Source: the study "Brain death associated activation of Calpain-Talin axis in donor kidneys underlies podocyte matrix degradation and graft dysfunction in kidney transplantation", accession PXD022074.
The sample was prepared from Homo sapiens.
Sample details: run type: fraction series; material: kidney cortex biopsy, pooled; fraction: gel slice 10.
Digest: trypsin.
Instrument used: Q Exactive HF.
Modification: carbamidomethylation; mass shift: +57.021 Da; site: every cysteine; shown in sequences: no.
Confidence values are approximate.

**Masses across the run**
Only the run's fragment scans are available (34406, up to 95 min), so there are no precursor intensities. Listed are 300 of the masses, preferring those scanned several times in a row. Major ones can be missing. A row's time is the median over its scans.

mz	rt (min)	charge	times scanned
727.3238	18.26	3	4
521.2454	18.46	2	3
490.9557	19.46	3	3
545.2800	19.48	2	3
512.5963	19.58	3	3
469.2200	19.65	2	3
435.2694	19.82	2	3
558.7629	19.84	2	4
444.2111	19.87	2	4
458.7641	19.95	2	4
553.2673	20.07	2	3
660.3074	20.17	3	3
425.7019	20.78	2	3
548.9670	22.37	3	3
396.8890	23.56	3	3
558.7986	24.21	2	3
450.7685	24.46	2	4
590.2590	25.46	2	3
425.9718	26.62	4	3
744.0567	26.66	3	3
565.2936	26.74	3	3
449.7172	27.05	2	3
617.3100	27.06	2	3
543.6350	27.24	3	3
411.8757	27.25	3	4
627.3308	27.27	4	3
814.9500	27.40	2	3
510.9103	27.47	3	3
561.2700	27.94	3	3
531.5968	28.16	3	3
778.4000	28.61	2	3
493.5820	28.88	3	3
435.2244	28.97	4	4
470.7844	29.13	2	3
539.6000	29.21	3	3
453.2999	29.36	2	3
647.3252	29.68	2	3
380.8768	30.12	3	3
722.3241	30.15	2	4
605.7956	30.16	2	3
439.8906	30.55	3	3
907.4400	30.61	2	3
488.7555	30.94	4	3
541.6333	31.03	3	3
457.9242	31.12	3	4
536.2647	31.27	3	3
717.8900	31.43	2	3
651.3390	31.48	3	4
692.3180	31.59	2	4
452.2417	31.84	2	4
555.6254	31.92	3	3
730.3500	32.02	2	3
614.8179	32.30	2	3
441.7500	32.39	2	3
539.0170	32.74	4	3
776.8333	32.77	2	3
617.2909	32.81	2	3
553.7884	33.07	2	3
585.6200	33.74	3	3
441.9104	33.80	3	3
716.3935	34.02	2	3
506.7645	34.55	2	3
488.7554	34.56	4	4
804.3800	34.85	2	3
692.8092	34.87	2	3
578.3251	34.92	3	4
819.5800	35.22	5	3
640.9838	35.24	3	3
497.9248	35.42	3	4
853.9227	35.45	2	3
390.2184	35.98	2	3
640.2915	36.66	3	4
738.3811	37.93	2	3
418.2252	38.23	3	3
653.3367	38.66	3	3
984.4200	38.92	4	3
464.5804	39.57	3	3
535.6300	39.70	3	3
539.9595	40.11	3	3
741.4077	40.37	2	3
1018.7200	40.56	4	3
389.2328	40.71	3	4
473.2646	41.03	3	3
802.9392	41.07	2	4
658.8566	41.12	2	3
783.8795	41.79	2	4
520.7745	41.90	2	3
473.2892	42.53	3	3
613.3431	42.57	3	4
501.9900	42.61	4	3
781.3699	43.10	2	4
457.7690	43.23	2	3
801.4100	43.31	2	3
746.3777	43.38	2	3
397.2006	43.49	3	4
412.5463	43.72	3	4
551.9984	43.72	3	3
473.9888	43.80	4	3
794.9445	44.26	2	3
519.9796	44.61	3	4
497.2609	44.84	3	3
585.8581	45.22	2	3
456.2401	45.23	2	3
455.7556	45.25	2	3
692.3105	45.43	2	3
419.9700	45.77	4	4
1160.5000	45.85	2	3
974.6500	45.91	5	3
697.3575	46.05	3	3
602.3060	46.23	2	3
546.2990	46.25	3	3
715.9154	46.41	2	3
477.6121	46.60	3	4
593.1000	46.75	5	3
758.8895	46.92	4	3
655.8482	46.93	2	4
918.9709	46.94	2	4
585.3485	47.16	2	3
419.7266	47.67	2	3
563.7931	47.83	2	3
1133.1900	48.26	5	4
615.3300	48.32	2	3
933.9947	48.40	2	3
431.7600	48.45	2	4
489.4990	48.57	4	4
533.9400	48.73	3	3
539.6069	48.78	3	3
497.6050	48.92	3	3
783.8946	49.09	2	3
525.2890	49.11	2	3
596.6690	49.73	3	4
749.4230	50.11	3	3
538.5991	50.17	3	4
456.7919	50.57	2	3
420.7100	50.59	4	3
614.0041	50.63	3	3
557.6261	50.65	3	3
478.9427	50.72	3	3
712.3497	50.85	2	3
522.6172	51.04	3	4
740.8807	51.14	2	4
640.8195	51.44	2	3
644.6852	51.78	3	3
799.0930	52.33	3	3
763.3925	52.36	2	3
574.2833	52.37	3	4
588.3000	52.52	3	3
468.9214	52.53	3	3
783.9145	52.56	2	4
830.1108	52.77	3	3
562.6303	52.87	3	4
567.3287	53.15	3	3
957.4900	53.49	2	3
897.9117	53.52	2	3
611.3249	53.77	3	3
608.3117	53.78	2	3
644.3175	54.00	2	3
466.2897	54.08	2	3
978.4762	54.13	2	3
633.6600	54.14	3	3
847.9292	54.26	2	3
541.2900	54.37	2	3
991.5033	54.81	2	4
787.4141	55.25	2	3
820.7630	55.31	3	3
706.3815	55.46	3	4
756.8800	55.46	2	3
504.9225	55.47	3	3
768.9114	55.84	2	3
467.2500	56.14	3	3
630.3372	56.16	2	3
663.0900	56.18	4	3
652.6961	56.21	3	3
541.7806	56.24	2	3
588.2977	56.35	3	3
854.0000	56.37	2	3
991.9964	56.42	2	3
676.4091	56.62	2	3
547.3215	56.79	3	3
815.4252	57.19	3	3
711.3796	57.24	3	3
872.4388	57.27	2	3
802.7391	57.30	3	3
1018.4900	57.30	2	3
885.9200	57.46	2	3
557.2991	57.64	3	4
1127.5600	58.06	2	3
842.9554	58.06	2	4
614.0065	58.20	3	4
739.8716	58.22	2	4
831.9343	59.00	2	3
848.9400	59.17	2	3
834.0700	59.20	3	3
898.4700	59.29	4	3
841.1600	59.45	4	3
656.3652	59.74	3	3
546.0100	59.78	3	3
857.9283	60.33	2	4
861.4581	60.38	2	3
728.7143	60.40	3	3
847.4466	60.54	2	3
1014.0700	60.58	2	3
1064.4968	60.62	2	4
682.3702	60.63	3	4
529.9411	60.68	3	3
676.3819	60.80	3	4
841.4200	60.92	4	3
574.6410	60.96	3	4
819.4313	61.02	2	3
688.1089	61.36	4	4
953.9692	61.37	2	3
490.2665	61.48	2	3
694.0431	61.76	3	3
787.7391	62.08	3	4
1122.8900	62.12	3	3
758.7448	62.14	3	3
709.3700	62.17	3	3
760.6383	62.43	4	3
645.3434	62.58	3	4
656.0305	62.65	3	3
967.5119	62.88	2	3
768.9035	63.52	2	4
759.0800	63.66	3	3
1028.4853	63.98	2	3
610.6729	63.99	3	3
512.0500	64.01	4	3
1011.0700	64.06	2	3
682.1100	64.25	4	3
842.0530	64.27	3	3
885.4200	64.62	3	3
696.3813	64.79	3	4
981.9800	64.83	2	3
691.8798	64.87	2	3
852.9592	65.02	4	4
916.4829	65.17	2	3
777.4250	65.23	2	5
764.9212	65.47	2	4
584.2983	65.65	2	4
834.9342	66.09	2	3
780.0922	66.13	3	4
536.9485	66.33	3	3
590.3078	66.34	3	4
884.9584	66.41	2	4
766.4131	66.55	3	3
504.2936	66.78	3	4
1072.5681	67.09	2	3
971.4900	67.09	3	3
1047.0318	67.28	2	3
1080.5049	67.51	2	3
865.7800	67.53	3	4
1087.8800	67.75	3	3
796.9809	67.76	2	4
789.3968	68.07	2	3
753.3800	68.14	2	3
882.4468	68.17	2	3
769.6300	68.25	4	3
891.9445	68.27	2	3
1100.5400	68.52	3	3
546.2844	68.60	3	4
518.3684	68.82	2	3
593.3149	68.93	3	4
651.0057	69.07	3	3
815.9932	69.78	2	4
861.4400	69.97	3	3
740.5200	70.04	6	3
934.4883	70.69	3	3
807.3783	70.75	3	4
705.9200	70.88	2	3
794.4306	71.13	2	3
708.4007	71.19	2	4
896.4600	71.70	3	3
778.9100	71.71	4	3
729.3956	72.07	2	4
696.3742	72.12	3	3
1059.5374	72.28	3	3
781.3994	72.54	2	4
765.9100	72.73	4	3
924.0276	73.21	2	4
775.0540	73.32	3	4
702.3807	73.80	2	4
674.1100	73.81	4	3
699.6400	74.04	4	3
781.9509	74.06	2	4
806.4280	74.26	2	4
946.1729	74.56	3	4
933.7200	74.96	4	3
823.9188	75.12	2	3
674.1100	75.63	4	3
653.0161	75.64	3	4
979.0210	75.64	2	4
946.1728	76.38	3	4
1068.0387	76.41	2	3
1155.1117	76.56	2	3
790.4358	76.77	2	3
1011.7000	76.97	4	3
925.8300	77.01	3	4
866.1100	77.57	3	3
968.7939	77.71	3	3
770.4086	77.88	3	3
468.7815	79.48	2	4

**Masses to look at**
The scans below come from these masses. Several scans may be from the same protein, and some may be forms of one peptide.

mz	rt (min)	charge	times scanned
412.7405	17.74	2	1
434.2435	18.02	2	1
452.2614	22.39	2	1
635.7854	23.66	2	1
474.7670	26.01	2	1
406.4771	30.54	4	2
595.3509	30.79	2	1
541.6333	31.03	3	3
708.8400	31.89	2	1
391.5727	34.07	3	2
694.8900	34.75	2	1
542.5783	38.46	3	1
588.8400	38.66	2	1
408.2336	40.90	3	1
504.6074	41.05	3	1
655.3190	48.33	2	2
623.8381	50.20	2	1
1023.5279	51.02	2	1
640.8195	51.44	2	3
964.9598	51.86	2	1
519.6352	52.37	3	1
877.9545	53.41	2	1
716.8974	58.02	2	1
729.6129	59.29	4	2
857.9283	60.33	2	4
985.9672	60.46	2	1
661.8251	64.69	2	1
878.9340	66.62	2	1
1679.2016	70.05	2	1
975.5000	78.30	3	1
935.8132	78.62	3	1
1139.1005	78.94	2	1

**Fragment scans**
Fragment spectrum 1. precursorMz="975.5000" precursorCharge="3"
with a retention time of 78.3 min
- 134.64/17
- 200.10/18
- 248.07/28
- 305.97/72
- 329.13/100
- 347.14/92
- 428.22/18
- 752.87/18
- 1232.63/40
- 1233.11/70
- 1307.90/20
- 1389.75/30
Explained peaks: 1389.75: y12; 1232.63: y21(2+); 248.07: b2 +CS; 347.14: b3 +V; 329.13: b3-18
Proposed peptide: CSVLPLSQNQEFMPFVKELSEALTR via the M+1 peak (prob. 55%)
Protein: Glycine--tRNA ligase (GARS1, P41250), if the peptide is right

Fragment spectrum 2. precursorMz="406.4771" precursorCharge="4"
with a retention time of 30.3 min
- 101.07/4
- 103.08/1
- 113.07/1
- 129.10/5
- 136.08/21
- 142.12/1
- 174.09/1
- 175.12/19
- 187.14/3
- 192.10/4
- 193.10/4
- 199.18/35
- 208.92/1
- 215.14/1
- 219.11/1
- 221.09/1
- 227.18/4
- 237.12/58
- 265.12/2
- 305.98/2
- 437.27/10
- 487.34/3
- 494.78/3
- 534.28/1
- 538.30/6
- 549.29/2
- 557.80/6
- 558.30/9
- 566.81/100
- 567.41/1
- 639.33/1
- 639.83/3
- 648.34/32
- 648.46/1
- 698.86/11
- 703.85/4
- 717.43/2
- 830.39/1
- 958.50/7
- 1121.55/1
Explained peaks: 175.12: y1 +R; 487.34: y4 +ALK; 717.43: y6 +TE; 437.27: y7(2+) +R; 494.78: y8(2+) +D; 538.30: y9(2+) +S; 566.81: y10(2+) +G; 648.34: y11(2+) +Y; 698.86: y12(2+) +T; 227.18: b2 +LI; 557.80: y10-18(2+); 558.30: y10-17(2+); 639.33: y11-18(2+); 639.83: y11-17(2+); 199.18: a2; 193.10: int. YG-28; 221.09: int. YG; 237.12: int. TY-28; 265.12: int. TY; 136.08: immonium Y
Proposed peptide: LITYGSDRTEALKR (prob. 99%)
Protein: Propionyl-CoA carboxylase alpha chain, mitochondrial (PCCA, P05165)

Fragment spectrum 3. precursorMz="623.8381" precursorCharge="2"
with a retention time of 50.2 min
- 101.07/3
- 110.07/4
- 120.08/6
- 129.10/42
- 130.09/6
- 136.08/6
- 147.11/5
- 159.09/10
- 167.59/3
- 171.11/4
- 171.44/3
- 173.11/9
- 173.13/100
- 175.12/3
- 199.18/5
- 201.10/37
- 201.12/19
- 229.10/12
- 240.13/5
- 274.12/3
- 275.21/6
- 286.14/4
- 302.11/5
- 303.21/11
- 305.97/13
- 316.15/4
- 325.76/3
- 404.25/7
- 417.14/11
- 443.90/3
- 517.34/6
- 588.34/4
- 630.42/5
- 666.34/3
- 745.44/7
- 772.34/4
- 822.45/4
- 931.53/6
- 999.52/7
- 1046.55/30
Explained peaks: 147.11: y1 +K; 275.21: y2 +K; 404.25: y3 +E; 517.34: y4 +L; 630.42: y5 +L; 745.44: y6 +D; 931.53: y7 +W; 1046.55: y8 +D; 201.12: b2 +SI; 316.15: b3 +D; 129.10: y1-18; 130.09: y1-17; 173.13: a2; 274.12: int. DW-28; 302.11: int. DW; 417.14: int. DWD; 159.09: immonium W
Proposed peptide: SIDWDLLEKK (prob. 99%)
Protein: Protein kinase C zeta type (PRKCZ, Q05513)

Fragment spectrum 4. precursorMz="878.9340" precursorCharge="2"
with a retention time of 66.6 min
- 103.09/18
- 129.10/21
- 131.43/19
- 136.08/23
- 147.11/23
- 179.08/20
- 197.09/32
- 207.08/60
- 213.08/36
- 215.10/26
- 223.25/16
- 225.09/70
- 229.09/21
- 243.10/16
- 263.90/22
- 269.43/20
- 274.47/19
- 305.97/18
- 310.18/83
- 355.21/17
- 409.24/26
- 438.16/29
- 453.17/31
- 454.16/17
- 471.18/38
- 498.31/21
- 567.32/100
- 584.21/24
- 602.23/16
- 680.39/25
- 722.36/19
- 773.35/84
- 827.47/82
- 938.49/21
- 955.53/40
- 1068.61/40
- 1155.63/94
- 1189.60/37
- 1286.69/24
Explained peaks: 147.11: y1 +K; 310.18: y2 +Y; 409.24: y3 +V; 567.32: y5 +GT; 680.39: y6 +L; 827.47: y7 +F; 955.53: y8 +Q; 1068.61: y9 +I; 1155.63: y10 +S; 1286.69: y11 +M; 243.10: b2 +[Acetyl]-EA; 471.18: b5 +GGN; 602.23: b6 +M; 129.10: y1-18; 938.49: y8-17; 225.09: b2-18; 453.17: b5-18; 454.16: b5-17; 584.21: b6-18; 215.10: a2; 229.09: int. GGN; 136.08: immonium Y
Proposed peptide: [Acetyl]-EAGGNMSIQFLGTVYK (prob. 75%)
Protein: Propionyl-CoA carboxylase alpha chain, mitochondrial (PCCA, P05165), if the peptide is right

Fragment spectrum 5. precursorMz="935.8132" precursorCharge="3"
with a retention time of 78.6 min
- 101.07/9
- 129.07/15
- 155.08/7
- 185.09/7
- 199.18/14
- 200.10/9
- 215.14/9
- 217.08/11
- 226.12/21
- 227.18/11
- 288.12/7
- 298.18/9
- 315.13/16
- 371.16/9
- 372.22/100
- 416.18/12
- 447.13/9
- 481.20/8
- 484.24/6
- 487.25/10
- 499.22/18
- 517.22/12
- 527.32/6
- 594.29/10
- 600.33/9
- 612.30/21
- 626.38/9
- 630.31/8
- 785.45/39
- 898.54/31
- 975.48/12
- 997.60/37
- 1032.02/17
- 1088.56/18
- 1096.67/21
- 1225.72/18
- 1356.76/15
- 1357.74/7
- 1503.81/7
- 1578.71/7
Explained peaks: 372.22: y3 +PQK; 487.25: y4 +D; 600.33: y5 +L; 785.45: y7 +GK; 898.54: y8 +L; 997.60: y9 +V; 1096.67: y10 +V; 1225.72: y11 +E; 1356.76: y12 +M; 975.48: y17(2+); 1032.02: y18(2+) +L; 1088.56: y19(2+) +I; 129.07: b2 +GA; 200.10: b3 +A; 315.13: b4 +D; 416.18: b5 +T; 517.22: b6 +T; 630.31: b7 +I; 499.22: b6-18; 612.30: b7-18; 101.07: a2; 199.18: int. II-28; 215.14: int. TI; 217.08: int. DT; 226.12: int. PQ; 227.18: int. II; 288.12: int. ADT; 447.13: int. SDED
Proposed peptide: GAADTTIILSDEDFMEVVLGKLDPQK (prob. 99%)
Protein: Peroxisomal multifunctional enzyme type 2 (HSD17B4, P51659)

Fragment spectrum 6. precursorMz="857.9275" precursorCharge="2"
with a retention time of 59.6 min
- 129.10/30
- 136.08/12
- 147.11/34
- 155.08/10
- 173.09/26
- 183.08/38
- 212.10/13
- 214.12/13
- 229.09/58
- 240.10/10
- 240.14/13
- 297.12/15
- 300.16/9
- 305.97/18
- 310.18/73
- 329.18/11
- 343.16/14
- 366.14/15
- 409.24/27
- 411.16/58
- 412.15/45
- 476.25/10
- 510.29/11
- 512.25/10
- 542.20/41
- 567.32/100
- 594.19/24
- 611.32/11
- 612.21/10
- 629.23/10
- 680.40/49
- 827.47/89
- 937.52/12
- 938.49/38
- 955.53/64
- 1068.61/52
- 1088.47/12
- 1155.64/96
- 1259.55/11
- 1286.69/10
Explained peaks: 147.11: y1 +K; 310.18: y2 +Y; 409.24: y3 +V; 510.29: y4 +T; 567.32: y5 +G; 680.40: y6 +L; 827.47: y7 +F; 955.53: y8 +Q; 1068.61: y9 +I; 1155.64: y10 +S; 1286.69: y11 +M; 129.10: y1-18; 937.52: y8-18; 183.08: b2-18; 240.10: b3-18; 297.12: b4-18; 411.16: b5-18; 412.15: b5-17; 542.20: b6-18; 629.23: b7-18; 173.09: a2; 229.09: int. GGN; 329.18: int. SIQ; 476.25: int. SIQF; 136.08: immonium Y
Proposed peptide: EAGGNMSIQFLGTVYK (prob. 99%)
Protein: Propionyl-CoA carboxylase alpha chain, mitochondrial (PCCA, P05165)

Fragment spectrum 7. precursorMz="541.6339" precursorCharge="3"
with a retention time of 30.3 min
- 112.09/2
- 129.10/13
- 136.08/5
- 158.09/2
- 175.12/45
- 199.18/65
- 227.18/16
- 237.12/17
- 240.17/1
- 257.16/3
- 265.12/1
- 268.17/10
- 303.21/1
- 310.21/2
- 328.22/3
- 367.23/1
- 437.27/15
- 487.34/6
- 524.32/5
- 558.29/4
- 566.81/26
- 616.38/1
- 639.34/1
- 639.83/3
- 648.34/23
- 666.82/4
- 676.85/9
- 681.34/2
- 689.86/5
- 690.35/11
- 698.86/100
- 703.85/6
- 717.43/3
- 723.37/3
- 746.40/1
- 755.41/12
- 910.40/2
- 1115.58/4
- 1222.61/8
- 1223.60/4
Same neutral mass as scan 2, at another charge and at about the same time. Recurring here: that scan's b2, y1, y4, y6, y7(2+), y10(2+), y11(2+) and y12(2+).
Explained peaks: 175.12: y1 +R; 303.21: y2 +K; 487.34: y4 +AL; 616.38: y5 +E; 717.43: y6 +T; 437.27: y7(2+) +R; 566.81: y10(2+) +GSD; 648.34: y11(2+) +Y; 698.86: y12(2+) +T; 755.41: y13(2+) +I; 227.18: b2 +LI; 328.22: b3 +T; 158.09: y1-17; 1115.58: y10-17; 558.29: y10-17(2+); 639.34: y11-18(2+); 639.83: y11-17(2+); 689.86: y12-18(2+); 690.35: y12-17(2+); 746.40: y13-18(2+); 310.21: b3-18; 199.18: a2; 237.12: int. TY-28; 265.12: int. TY; 112.09: immonium R-17; 136.08: immonium Y
Proposed peptide: LITYGSDRTEALKR (prob. 99%)
Protein: Propionyl-CoA carboxylase alpha chain, mitochondrial (PCCA, P05165)

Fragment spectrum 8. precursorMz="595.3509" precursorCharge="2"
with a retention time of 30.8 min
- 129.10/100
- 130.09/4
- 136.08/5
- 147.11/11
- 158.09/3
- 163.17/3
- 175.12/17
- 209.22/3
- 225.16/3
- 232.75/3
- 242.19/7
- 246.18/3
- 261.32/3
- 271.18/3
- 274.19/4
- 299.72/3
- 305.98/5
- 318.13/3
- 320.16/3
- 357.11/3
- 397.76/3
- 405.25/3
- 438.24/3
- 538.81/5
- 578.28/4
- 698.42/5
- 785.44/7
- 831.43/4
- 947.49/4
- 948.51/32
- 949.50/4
Explained peaks: 147.11: y1 +K; 246.18: y2 +V; 698.42: y7; 785.44: y8 +S; 948.51: y9 +Y; 538.81: y10(2+) +K; 242.19: b2 +IK; 405.25: b3 +Y; 831.43: b8; 129.10: y1-18; 130.09: y1-17; 225.16: b2-17; 136.08: immonium Y
Proposed peptide: IKYSGGPQIVK (prob. 99%)
Protein: Serine/threonine-protein phosphatase 2A 56 kDa regulatory subunit delta isoform (PPP2R5D, Q14738)

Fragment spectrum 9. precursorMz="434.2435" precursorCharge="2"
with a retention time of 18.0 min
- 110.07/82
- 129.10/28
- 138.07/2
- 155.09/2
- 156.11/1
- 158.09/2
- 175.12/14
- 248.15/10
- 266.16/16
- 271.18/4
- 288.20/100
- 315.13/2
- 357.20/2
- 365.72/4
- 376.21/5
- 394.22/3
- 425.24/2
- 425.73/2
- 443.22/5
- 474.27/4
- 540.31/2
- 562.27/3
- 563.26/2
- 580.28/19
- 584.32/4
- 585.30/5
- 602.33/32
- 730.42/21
Explained peaks: 175.12: y1 +R; 288.20: y2 +I; 474.27: y4 +AD; 602.33: y5 +Q; 730.42: y6 +K; 365.72: y6(2+); 266.16: b2 +HK; 394.22: b3 +Q; 580.28: b5 +AD; 158.09: y1-17; 271.18: y2-17; 584.32: y5-18; 585.30: y5-17; 357.20: y6-17(2+); 248.15: b2-18; 376.21: b3-18; 562.27: b5-18; 563.26: b5-17; 425.24: parent-18(2+); 425.73: parent-17(2+); 315.13: int. QAD; 443.22: int. KQAD; 110.07: immonium H
Proposed peptide: HKQADIR (prob. 99%)
Protein: Propionyl-CoA carboxylase alpha chain, mitochondrial (PCCA, P05165)

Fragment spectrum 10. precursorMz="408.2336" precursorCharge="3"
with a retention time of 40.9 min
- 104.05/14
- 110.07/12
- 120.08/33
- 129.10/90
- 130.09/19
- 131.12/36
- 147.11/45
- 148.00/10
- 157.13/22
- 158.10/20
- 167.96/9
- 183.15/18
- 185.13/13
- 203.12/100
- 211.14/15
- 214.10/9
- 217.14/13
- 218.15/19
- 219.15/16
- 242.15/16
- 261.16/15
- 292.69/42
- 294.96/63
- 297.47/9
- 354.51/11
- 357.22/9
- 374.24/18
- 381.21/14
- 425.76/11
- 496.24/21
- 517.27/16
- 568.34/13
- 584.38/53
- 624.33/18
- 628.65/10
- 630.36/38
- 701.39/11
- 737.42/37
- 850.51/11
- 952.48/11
Explained peaks: 147.11: y1 +K; 218.15: y2 +A; 381.21: y3 +Y; 496.24: y4 +D; 624.33: y5 +K; 737.42: y6 +L; 850.51: y7 +I; 425.76: y7(2+); 242.15: b2 +LQ; 129.10: y1-18; 130.09: y1-17; 104.05: immonium M
Proposed peptide: LQMILKDYAK (prob. 99%)
Protein: Peroxisomal multifunctional enzyme type 2 (HSD17B4, P51659)

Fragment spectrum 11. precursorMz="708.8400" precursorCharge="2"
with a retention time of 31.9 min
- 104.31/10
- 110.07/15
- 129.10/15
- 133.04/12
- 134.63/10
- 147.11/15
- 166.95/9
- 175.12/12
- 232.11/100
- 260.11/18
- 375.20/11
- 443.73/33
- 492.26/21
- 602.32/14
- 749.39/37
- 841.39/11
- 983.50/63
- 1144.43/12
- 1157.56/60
Explained peaks: 175.12: y1 +R; 602.32: y5; 749.39: y6 +F; 443.73: y7(2+) +H; 983.50: y8 +P; 492.26: y8(2+); 1157.56: y10 +SS; 260.11: b2 +CV; 133.04: a1; 232.11: a2; 375.20: int. FQV; 110.07: immonium H
Proposed peptide: CVSSPHFQVAER (prob. 99%)
Protein: Serine/threonine-protein phosphatase 2A 56 kDa regulatory subunit delta isoform (PPP2R5D, Q14738) (or a close relative)

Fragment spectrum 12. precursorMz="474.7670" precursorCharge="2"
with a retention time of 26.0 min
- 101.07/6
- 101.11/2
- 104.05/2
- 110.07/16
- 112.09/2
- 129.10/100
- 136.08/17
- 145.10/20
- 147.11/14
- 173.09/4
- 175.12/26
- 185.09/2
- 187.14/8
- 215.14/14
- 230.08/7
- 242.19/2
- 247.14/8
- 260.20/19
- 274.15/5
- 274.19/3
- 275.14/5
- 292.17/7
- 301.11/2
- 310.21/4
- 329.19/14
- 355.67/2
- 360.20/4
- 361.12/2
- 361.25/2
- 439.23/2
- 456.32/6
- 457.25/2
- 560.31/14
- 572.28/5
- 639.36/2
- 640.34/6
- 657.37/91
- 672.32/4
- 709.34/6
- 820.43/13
Explained peaks: 175.12: y1 +R; 360.20: y3 +AN; 560.31: y5 +SL; 657.37: y6 +P; 329.19: y6(2+); 820.43: y7 +Y; 292.17: b2 +KY; 639.36: y6-18; 640.34: y6-17; 274.15: b2-18; 275.14: b2-17; 101.11: a1; 185.09: int. PS; 112.09: immonium R-17; 136.08: immonium Y
Proposed peptide: KYPSLANR (prob. 99%)
Protein: Dynamin-1-like protein (DNM1L, O00429)

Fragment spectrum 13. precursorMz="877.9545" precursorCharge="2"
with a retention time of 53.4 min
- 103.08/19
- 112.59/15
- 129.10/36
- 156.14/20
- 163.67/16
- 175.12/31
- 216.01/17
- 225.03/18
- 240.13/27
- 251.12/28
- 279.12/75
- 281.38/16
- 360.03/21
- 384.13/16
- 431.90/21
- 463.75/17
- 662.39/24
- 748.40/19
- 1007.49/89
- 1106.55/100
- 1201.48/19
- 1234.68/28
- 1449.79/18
Explained peaks: 175.12: y1 +R; 662.39: y6; 1007.49: y9 +TED; 1106.55: y10 +V; 1234.68: y11 +K; 279.12: b2 +FM; 748.40: b6; 251.12: a2
Proposed peptide: FMLEKVTEDTSSVLR (prob. 90%)
Protein: Propionyl-CoA carboxylase alpha chain, mitochondrial (PCCA, P05165)

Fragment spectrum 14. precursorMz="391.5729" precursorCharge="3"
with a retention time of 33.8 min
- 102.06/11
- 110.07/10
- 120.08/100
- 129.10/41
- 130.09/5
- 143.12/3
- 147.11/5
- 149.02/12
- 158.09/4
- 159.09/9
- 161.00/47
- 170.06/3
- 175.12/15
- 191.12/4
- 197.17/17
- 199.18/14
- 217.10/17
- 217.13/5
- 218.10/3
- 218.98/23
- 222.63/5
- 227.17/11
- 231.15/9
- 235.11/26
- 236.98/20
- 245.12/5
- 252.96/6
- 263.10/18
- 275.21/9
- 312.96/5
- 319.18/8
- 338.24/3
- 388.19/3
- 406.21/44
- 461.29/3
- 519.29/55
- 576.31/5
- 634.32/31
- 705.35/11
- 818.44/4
Explained peaks: 147.11: y1 +K; 275.21: y2 +K; 461.29: y3 +W; 231.15: y3(2+); 576.31: y4 +D; 705.35: y5 +E; 818.44: y6 +I; 129.10: y1-18; 130.09: y1-17; 222.63: y3-17(2+); 338.24: b3-17; 102.06: immonium E; 159.09: immonium W
Proposed peptide: KILIEDWKK (prob. 90%)
Protein: Glucosidase 2 subunit beta (PRKCSH, P14314)

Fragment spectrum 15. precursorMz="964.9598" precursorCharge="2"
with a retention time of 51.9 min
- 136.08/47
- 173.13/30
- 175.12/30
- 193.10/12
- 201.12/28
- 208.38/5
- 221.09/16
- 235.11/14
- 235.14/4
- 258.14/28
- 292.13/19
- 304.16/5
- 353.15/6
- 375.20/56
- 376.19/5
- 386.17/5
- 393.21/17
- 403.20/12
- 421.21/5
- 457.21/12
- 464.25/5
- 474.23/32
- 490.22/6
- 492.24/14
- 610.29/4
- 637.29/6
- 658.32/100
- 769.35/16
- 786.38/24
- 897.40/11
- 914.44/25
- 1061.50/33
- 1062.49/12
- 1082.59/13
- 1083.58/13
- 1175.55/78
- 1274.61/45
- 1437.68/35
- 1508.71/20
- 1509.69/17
Explained peaks: 175.12: y1 +R; 304.16: y2 +E; 375.20: y3 +A; 490.22: y4 +D; 658.32: y6 +PA; 786.38: y7 +Q; 914.44: y8 +Q; 1061.50: y9 +F; 1175.55: y10 +N; 1274.61: y11 +V; 1437.68: y12 +Y; 1508.71: y13 +A; 201.12: b2 +SL; 258.14: b3 +G; 421.21: b4 +Y; 492.24: b5 +A; 769.35: y7-17; 897.40: y8-17; 403.20: b4-18; 474.23: b5-18; 637.29: b6-18; 173.13: a2; 393.21: a4; 464.25: a5; 193.10: int. GY-28; 221.09: int. GY; 235.11: int. YA; 292.13: int. GYA; 136.08: immonium Y
Proposed peptide: SLGYAYVNFQQPADAER (prob. 99%)
Protein: Polyadenylate-binding protein 1 (PABPC1, P11940) (or a close relative)

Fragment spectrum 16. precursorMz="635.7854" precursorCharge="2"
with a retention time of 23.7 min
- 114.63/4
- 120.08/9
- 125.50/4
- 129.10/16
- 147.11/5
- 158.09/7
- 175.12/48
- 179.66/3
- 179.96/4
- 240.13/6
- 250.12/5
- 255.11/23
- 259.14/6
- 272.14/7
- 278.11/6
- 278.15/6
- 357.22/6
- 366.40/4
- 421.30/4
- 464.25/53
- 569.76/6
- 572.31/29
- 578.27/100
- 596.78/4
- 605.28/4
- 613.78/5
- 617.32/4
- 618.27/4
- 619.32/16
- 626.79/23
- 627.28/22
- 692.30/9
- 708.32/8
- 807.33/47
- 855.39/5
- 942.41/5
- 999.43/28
Explained peaks: 175.12: y1 +R; 464.25: y4 +STT; 708.32: y6 +ED; 855.39: y7 +F; 942.41: y8 +S; 999.43: y9 +G; 578.27: y10(2+) +R; 272.14: b2 +DR; 692.30: b6; 807.33: b7 +D; 158.09: y1-17; 259.14: y2-17; 569.76: y10-17(2+); 255.11: b2-17; 626.79: parent-18(2+); 627.28: parent-17(2+); 120.08: immonium F
Proposed peptide: DRGSFEDSTTR (prob. 99%)
Protein: cGMP-dependent protein kinase 1 (PRKG1, Q13976)

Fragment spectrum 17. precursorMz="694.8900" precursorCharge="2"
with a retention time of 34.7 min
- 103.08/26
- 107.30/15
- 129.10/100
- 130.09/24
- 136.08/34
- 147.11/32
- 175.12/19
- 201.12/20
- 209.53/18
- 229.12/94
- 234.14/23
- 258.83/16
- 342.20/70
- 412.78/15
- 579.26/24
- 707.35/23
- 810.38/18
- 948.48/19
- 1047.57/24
Explained peaks: 147.11: y1 +K; 234.14: y2 +S; 579.26: y5 +SEE; 707.35: y6 +K; 1047.57: y9 +VQL; 229.12: b2 +VE; 342.20: b3 +L; 129.10: y1-18; 130.09: y1-17; 201.12: a2
Proposed peptide: VELVQLKSEESK (prob. 90%)
Protein: cGMP-dependent protein kinase 1 (PRKG1, Q13976)

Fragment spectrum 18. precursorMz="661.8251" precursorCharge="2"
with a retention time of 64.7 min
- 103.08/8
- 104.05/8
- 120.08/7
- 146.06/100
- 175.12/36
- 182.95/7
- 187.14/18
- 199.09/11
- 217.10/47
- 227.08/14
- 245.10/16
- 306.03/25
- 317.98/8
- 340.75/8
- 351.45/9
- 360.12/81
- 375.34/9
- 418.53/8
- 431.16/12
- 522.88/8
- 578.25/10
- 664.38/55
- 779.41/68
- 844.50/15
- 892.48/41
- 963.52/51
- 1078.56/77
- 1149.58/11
Explained peaks: 175.12: y1 +R; 664.38: y5; 779.41: y6 +D; 892.48: y7 +L; 963.52: y8 +A; 1078.56: y9 +D; 1149.58: y10 +A; 245.10: b2 +[Acetyl]-MA; 360.12: b3 +D; 431.16: b4 +A; 227.08: b2-18; 146.06: a1; 217.10: a2; 104.05: immonium M
Proposed peptide: [Acetyl]-MADALDNYVIR (prob. 75%)
Protein: Propionyl-CoA carboxylase alpha chain, mitochondrial (PCCA, P05165), if the peptide is right

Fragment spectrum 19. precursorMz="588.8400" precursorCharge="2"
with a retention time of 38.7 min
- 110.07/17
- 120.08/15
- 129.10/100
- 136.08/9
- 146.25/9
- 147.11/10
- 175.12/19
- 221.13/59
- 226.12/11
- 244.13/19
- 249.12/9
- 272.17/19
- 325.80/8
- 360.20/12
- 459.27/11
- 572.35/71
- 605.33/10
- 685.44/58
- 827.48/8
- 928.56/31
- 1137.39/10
Explained peaks: 175.12: y1 +R; 360.20: y3 +AN; 459.27: y4 +V; 572.35: y5 +L; 685.44: y6 +I; 928.56: y8 +DK; 249.12: b2 +TF; 605.33: b5 +DKI; 221.13: a2; 244.13: int. DK; 120.08: immonium F
Proposed peptide: TFDKILVANR (prob. 99%)
Protein: Propionyl-CoA carboxylase alpha chain, mitochondrial (PCCA, P05165)

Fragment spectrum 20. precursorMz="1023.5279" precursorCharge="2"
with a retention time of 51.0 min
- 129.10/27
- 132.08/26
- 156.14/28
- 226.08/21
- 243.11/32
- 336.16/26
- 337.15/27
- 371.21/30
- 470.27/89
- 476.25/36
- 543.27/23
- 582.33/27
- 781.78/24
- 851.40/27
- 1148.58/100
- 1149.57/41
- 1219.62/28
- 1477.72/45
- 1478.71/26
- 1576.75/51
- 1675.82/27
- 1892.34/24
Explained peaks: 476.25: y4; 1148.58: y10; 1219.62: y11 +A; 1477.72: y13 +EE; 1576.75: y14 +V; 1675.82: y15 +V; 243.11: b2 +NQ; 371.21: b3 +K; 470.27: b4 +V; 226.08: b2-17
Proposed peptide: NQKVVEEAPSIFLDAETR (prob. 90%)
Protein: Propionyl-CoA carboxylase alpha chain, mitochondrial (PCCA, P05165)

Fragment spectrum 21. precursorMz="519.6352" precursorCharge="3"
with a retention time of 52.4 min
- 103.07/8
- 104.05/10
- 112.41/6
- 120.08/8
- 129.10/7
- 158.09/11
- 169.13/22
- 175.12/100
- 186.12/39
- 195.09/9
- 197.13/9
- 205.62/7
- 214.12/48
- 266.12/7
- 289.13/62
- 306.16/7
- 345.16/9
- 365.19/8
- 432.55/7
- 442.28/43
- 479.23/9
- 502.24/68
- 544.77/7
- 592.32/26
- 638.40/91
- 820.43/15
Explained peaks: 175.12: y1 +R; 442.28: y4 +PVA; 638.40: y6 +PV; 195.09: b2 +GH; 266.12: b3 +A; 365.19: b4 +V; 479.23: b5 +N; 592.32: b6 +L; 820.43: b8 +LD; 158.09: y1-17; 169.13: int. VP-28; 186.12: int. VN-28; 197.13: int. VP; 214.12: int. VN
Proposed peptide: GHAVNLLDVPVPVAR (prob. 99%)
Protein: Dynamin-1-like protein (DNM1L, O00429)

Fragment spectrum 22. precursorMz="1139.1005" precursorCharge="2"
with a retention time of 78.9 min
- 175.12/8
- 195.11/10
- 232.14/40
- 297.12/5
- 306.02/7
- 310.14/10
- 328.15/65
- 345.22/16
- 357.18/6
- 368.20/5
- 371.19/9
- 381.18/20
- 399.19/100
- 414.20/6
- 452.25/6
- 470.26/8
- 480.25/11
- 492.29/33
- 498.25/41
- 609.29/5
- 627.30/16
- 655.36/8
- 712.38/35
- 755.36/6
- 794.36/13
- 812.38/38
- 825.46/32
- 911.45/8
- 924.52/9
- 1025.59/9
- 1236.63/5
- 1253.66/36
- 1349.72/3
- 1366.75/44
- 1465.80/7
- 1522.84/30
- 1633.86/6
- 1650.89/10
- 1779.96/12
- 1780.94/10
Explained peaks: 175.12: y1 +R; 232.14: y2 +G; 345.22: y3 +I; 492.29: y4 +F; 655.36: y5 +Y; 712.38: y6 +G; 825.46: y7 +L; 924.52: y8 +V; 1025.59: y9 +T; 1253.66: y11 +NN; 1366.75: y12 +I; 1522.84: y14 +GV; 1650.89: y15 +Q; 1779.96: y16 +E; 328.15: b3 +[Acetyl]-LGD; 399.19: b4 +A; 498.25: b5 +V; 627.30: b6 +E; 755.36: b7 +Q; 812.38: b8 +G; 911.45: b9 +V; 1236.63: y11-17; 1349.72: y12-17; 1633.86: y15-17; 195.11: b2-18; 310.14: b3-18; 381.18: b4-18; 480.25: b5-18; 609.29: b6-18; 794.36: b8-18; 371.19: a4; 470.26: a5; 357.18: int. VEQ; 414.20: int. VEQG
Proposed peptide: [Acetyl]-LGDAVEQGVINNTVLGYFIGR (prob. 80%)
Protein: Glycine--tRNA ligase (GARS1, P41250), if the peptide is right

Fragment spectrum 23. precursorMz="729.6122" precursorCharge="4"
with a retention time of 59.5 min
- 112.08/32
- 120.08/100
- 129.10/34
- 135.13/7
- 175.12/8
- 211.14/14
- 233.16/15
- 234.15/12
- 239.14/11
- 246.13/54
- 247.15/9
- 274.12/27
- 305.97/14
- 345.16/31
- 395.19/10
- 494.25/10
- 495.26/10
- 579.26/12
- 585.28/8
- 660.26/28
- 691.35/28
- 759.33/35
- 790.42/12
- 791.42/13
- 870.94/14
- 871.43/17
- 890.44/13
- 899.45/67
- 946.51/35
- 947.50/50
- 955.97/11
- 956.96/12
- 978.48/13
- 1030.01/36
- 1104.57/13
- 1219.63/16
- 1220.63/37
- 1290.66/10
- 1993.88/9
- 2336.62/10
Explained peaks: 234.15: y2 +SK; 978.48: y9; 1219.63: y11 +IQ; 1290.66: y12 +A; 870.94: y16(2+); 899.45: y17(2+) +G; 955.97: y18(2+) +I; 274.12: b2 +CL; 345.16: b3 +A; 660.26: b6 +AED; 759.33: b7 +V; 129.10: y1-18; 890.44: y8-17; 246.13: a2; 120.08: immonium F
Proposed peptide: CLAAEDVVFIGPDTHAIQAMGDKIESK (prob. 90%)
Protein: Propionyl-CoA carboxylase alpha chain, mitochondrial (PCCA, P05165)

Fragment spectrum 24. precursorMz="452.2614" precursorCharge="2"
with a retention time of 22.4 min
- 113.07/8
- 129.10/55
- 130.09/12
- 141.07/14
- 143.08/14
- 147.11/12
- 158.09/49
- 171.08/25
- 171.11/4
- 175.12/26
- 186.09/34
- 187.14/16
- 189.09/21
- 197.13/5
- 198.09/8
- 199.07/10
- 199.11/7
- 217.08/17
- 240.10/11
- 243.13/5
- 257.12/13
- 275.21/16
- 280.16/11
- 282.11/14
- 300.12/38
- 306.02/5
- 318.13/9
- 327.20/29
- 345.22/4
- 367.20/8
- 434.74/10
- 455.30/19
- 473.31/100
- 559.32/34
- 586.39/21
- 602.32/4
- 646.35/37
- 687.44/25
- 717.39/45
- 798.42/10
Explained peaks: 175.12: y1 +R; 586.39: y4 +VRR; 687.44: y5 +T; 217.08: b2 +ES; 318.13: b3 +T; 158.09: y1-17; 199.07: b2-18; 300.12: b3-18; 189.09: a2
Proposed peptide: ESTVRRR (prob. 35%)
Protein: Sorting nexin-3 (SNX3, O60493), if the peptide is right

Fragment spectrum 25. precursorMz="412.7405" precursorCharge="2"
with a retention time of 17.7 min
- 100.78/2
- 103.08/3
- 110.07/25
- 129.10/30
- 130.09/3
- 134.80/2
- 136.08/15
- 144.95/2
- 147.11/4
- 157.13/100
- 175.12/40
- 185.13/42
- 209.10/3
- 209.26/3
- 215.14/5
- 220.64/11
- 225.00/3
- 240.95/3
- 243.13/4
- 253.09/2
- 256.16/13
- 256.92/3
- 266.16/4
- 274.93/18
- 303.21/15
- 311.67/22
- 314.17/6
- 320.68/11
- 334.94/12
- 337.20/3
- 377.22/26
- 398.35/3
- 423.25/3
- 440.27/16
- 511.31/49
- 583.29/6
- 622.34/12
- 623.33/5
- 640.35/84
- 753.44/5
Explained peaks: 175.12: y1 +R; 303.21: y2 +K; 440.27: y3 +H; 511.31: y4 +A; 256.16: y4(2+); 640.35: y5 +E; 320.68: y5(2+); 753.44: y6 +L; 377.22: y6(2+); 185.13: b2 +AL; 314.17: b3 +E; 423.25: y3-17; 622.34: y5-18; 623.33: y5-17; 311.67: y5-18(2+); 157.13: a2; 209.10: int. AH; 215.14: int. LE-28; 243.13: int. LE; 266.16: int. HK; 337.20: int. AHK; 110.07: immonium H
Proposed peptide: ALEAHKR (prob. 99%)
Protein: Serine/threonine-protein phosphatase 2A 56 kDa regulatory subunit delta isoform (PPP2R5D, Q14738)

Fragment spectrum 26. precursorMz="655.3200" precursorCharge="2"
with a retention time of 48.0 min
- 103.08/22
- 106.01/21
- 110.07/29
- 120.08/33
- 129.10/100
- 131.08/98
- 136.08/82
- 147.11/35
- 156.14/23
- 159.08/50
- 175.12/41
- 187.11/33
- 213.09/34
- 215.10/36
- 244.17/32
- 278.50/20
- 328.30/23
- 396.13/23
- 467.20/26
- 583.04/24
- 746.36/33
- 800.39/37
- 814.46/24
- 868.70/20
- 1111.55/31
Explained peaks: none made
Proposed peptide: no peptide assigned

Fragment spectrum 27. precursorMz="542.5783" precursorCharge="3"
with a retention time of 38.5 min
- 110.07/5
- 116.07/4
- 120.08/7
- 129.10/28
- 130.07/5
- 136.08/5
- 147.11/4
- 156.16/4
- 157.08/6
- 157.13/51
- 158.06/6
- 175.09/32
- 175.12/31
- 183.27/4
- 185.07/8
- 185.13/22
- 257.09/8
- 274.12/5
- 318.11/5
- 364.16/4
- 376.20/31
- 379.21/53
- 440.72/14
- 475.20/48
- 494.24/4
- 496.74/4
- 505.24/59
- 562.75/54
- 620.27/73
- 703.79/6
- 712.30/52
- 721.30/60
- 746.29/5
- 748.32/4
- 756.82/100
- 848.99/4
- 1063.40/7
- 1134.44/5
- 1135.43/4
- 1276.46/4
Explained peaks: 175.12: y1 +R; 379.21: y3 +GF; 494.24: y4 +D; 376.20: y6(2+) +TR; 440.72: y7(2+) +E; 505.24: y8(2+) +E; 562.75: y9(2+) +D; 620.27: y10(2+) +D; 721.30: y11(2+) +W[Oxidation]; 756.82: y12(2+) +A; 185.13: b2 +IA; 712.30: y11-18(2+); 157.13: a2; 274.12: int. AW[Oxidation]; 318.11: int. W[Oxidation]D; 120.08: immonium F
Proposed peptide: IAW[Oxidation]DDEETRDGFR (prob. 90%)
Protein: Propionyl-CoA carboxylase alpha chain, mitochondrial (PCCA, P05165)

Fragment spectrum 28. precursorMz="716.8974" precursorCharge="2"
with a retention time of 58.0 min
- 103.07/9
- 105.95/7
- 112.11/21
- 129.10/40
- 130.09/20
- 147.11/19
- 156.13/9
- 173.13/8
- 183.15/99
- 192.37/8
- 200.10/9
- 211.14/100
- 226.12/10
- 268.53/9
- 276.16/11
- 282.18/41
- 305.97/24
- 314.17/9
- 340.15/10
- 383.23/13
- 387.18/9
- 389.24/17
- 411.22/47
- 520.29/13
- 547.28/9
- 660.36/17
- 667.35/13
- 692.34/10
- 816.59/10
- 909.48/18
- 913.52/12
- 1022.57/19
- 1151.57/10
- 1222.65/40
Explained peaks: 147.11: y1 +K; 389.24: y3 +LE; 520.29: y4 +M; 667.35: y5 +F; 909.48: y7 +NK; 1022.57: y8 +L; 1222.65: y10 +AE; 211.14: b2 +[Delta:H(2)C(2)]-LA; 282.18: b3 +A; 411.22: b4 +E; 913.52: b8; 129.10: y1-18; 130.09: y1-17; 112.11: a1; 183.15: a2; 383.23: a4
Proposed peptide: [Delta:H(2)C(2)]-LAAELNKFMLEK (prob. 80%)
Protein: Propionyl-CoA carboxylase alpha chain, mitochondrial (PCCA, P05165), if the peptide is right

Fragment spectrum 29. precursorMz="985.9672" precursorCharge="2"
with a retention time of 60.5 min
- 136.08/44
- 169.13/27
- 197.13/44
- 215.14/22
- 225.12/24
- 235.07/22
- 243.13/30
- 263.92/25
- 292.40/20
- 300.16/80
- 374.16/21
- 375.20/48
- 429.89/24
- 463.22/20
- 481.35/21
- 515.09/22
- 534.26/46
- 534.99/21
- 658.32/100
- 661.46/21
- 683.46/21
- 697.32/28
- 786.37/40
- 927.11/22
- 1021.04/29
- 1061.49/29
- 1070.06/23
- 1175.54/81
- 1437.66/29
Compared with scan 15, this peptide measures about 42.01 Da heavier. Recurring here: scan 15's y3, y6, y7, y9, y10 and y12. Shifted by that mass: scan 15's b2 to 243.13, b3 to 300.16, b4 to 463.22, b5 to 534.26.
Explained peaks: 375.20: y3 +AER; 658.32: y6 +PAD; 786.37: y7 +Q; 1061.49: y9 +FQ; 1175.54: y10 +N; 1437.66: y12 +YV; 243.13: b2 +[Acetyl]-SL; 300.16: b3 +G; 463.22: b4 +Y; 534.26: b5 +A; 697.32: b6 +Y; 225.12: b2-18; 215.14: a2; 136.08: immonium Y
Proposed peptide: [Acetyl]-SLGYAYVNFQQPADAER (prob. 90%)
Protein: Polyadenylate-binding protein 1 (PABPC1, P11940) (or a close relative)

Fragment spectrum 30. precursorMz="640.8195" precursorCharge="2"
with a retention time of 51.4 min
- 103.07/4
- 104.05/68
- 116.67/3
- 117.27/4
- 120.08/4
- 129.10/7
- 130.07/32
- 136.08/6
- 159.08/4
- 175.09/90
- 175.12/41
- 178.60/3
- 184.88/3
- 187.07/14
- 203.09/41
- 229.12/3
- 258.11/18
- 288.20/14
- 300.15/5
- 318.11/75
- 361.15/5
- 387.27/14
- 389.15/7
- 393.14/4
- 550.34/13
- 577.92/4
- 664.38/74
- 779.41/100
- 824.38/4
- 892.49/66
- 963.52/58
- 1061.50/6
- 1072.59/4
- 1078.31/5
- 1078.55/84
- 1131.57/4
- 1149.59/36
Explained peaks: 175.12: y1 +R; 288.20: y2 +I; 387.27: y3 +V; 550.34: y4 +Y; 664.38: y5 +N; 779.41: y6 +D; 892.49: y7 +L; 963.52: y8 +A; 1078.55: y9 +D; 1149.59: y10 +A; 203.09: b2 +MA; 318.11: b3 +D; 389.15: b4 +A; 1131.57: y10-18; 175.09: a2; 361.15: a4; 159.08: int. AD-28; 187.07: int. AD; 229.12: int. LD; 258.11: int. ADA; 300.15: int. DAL; 393.14: int. DNY; 104.05: immonium M; 136.08: immonium Y
Proposed peptide: MADALDNYVIR (prob. 99%)
Protein: Propionyl-CoA carboxylase alpha chain, mitochondrial (PCCA, P05165)

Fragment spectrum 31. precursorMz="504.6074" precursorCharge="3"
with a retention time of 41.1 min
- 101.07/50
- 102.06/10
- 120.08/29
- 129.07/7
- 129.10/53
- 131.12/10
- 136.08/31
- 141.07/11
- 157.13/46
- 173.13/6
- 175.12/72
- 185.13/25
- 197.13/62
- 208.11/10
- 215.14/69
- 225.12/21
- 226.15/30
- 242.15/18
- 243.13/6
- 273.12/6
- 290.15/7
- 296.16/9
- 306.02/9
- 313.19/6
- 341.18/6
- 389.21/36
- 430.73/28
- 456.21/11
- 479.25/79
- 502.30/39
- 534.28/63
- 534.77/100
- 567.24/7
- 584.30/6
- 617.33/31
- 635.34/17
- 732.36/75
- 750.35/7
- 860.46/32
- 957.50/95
Explained peaks: 175.12: y1 +R; 290.15: y2 +D; 389.21: y3 +V; 502.30: y4 +I; 617.33: y5 +D; 732.36: y6 +D; 860.46: y7 +K; 430.73: y7(2+); 957.50: y8 +P; 479.25: y8(2+); 635.34: y11(2+) +ALQ; 243.13: b2 +EL; 273.12: y2-17; 534.28: y9-18(2+); 534.77: y9-17(2+); 225.12: b2-18; 296.16: b3-18; 102.06: a1; 215.14: a2; 157.13: int. LA-28; 185.13: int. LA; 226.15: int. PK; 242.15: int. LQ; 313.19: int. ALQ; 341.18: int. PKD; 456.21: int. PKDD; 101.07: immonium Q
Proposed peptide: ELALQPKDDIVDR (prob. 99%)
Protein: Glycine--tRNA ligase (GARS1, P41250)

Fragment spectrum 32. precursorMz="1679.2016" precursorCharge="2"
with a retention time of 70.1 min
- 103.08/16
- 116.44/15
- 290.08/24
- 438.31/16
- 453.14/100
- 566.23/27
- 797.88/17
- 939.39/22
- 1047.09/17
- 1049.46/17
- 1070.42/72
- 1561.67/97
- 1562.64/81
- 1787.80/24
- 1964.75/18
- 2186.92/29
Explained peaks: 1561.67: y14; 2186.92: y20; 290.08: b2 +CE; 453.14: b3 +Y; 566.23: b4 +L; 939.39: b7 +MEL
Proposed peptide: CEYLMELMTPAACPEPPPEAPTEDDHDEL (prob. 90%)
Protein: Glucosidase 2 subunit beta (PRKCSH, P14314)

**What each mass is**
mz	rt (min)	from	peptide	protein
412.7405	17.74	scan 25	ALEAHKR	PPP2R5D
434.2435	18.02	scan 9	HKQADIR	PCCA
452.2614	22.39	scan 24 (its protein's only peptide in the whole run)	ESTVRRR (only a guess)	SNX3, if the peptide is right (rests on one peptide)
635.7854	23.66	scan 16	DRGSFEDSTTR	PRKG1
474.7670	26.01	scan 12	KYPSLANR	DNM1L
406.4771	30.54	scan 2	LITYGSDRTEALKR	PCCA
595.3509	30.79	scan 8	IKYSGGPQIVK	PPP2R5D
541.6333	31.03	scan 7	LITYGSDRTEALKR	PCCA
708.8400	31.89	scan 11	CVSSPHFQVAER	PPP2R5D (or a close relative)
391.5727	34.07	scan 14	KILIEDWKK	PRKCSH
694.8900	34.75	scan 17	VELVQLKSEESK	PRKG1
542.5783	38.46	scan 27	IAW[Oxidation]DDEETRDGFR	PCCA
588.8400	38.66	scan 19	TFDKILVANR	PCCA
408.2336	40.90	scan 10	LQMILKDYAK	HSD17B4
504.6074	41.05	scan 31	ELALQPKDDIVDR	GARS1
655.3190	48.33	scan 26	not assigned	-
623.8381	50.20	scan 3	SIDWDLLEKK	PRKCZ
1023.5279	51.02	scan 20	NQKVVEEAPSIFLDAETR	PCCA
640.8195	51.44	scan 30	MADALDNYVIR	PCCA
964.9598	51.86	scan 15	SLGYAYVNFQQPADAER	PABPC1 (or a close relative)
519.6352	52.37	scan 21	GHAVNLLDVPVPVAR	DNM1L
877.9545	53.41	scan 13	FMLEKVTEDTSSVLR	PCCA
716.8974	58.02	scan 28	[Delta:H(2)C(2)]-LAAELNKFMLEK (uncertain)	PCCA, if the peptide is right
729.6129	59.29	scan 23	CLAAEDVVFIGPDTHAIQAMGDKIESK	PCCA
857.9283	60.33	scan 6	EAGGNMSIQFLGTVYK	PCCA
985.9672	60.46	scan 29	[Acetyl]-SLGYAYVNFQQPADAER	PABPC1 (or a close relative)
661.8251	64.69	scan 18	[Acetyl]-MADALDNYVIR (uncertain)	PCCA, if the peptide is right
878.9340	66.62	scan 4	[Acetyl]-EAGGNMSIQFLGTVYK (uncertain)	PCCA, if the peptide is right
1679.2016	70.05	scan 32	CEYLMELMTPAACPEPPPEAPTEDDHDEL	PRKCSH
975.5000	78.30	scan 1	CSVLPLSQNQEFMPFVKELSEALTR via the M+1 peak (uncertain)	GARS1, if the peptide is right
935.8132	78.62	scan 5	GAADTTIILSDEDFMEVVLGKLDPQK	HSD17B4
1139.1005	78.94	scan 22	[Acetyl]-LGDAVEQGVINNTVLGYFIGR (uncertain)	GARS1, if the peptide is right

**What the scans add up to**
- Scans 2, 6, 7, 9, 13, 19, 20, 23, 27 and 30: 9 peptides of Propionyl-CoA carboxylase alpha chain, mitochondrial (PCCA, P05165). These scans cover residues 62-71, 155-181, 231-243, 296-313, 384-390, 452-476, 620-635 and 649-663 of its 728 residues. Scans 4, 18 and 28 may belong here too.
- Scans 5 and 10: 2 peptides of Peroxisomal multifunctional enzyme type 2 (HSD17B4, P51659). These scans cover residues 682-707 and 726-735 of its 736 residues.
- Scans 8, 11 and 25: 3 peptides of Serine/threonine-protein phosphatase 2A 56 kDa regulatory subunit delta isoform (PPP2R5D, Q14738). These scans cover residues 72-82, 410-421 and 584-590 of its 602 residues. 1 of the peptides could also come from a close relative.
- Scans 12 and 21: 2 peptides of Dynamin-1-like protein (DNM1L, O00429). These scans cover residues 272-279 and 620-634 of its 736 residues.
- Scans 14 and 32: 2 peptides of Glucosidase 2 subunit beta (PRKCSH, P14314). These scans cover residues 142-150 and 500-528 of its 528 residues.
- Scans 16 and 17: 2 peptides of cGMP-dependent protein kinase 1 (PRKG1, Q13976). These scans cover residues 374-385 and 452-462 of its 671 residues.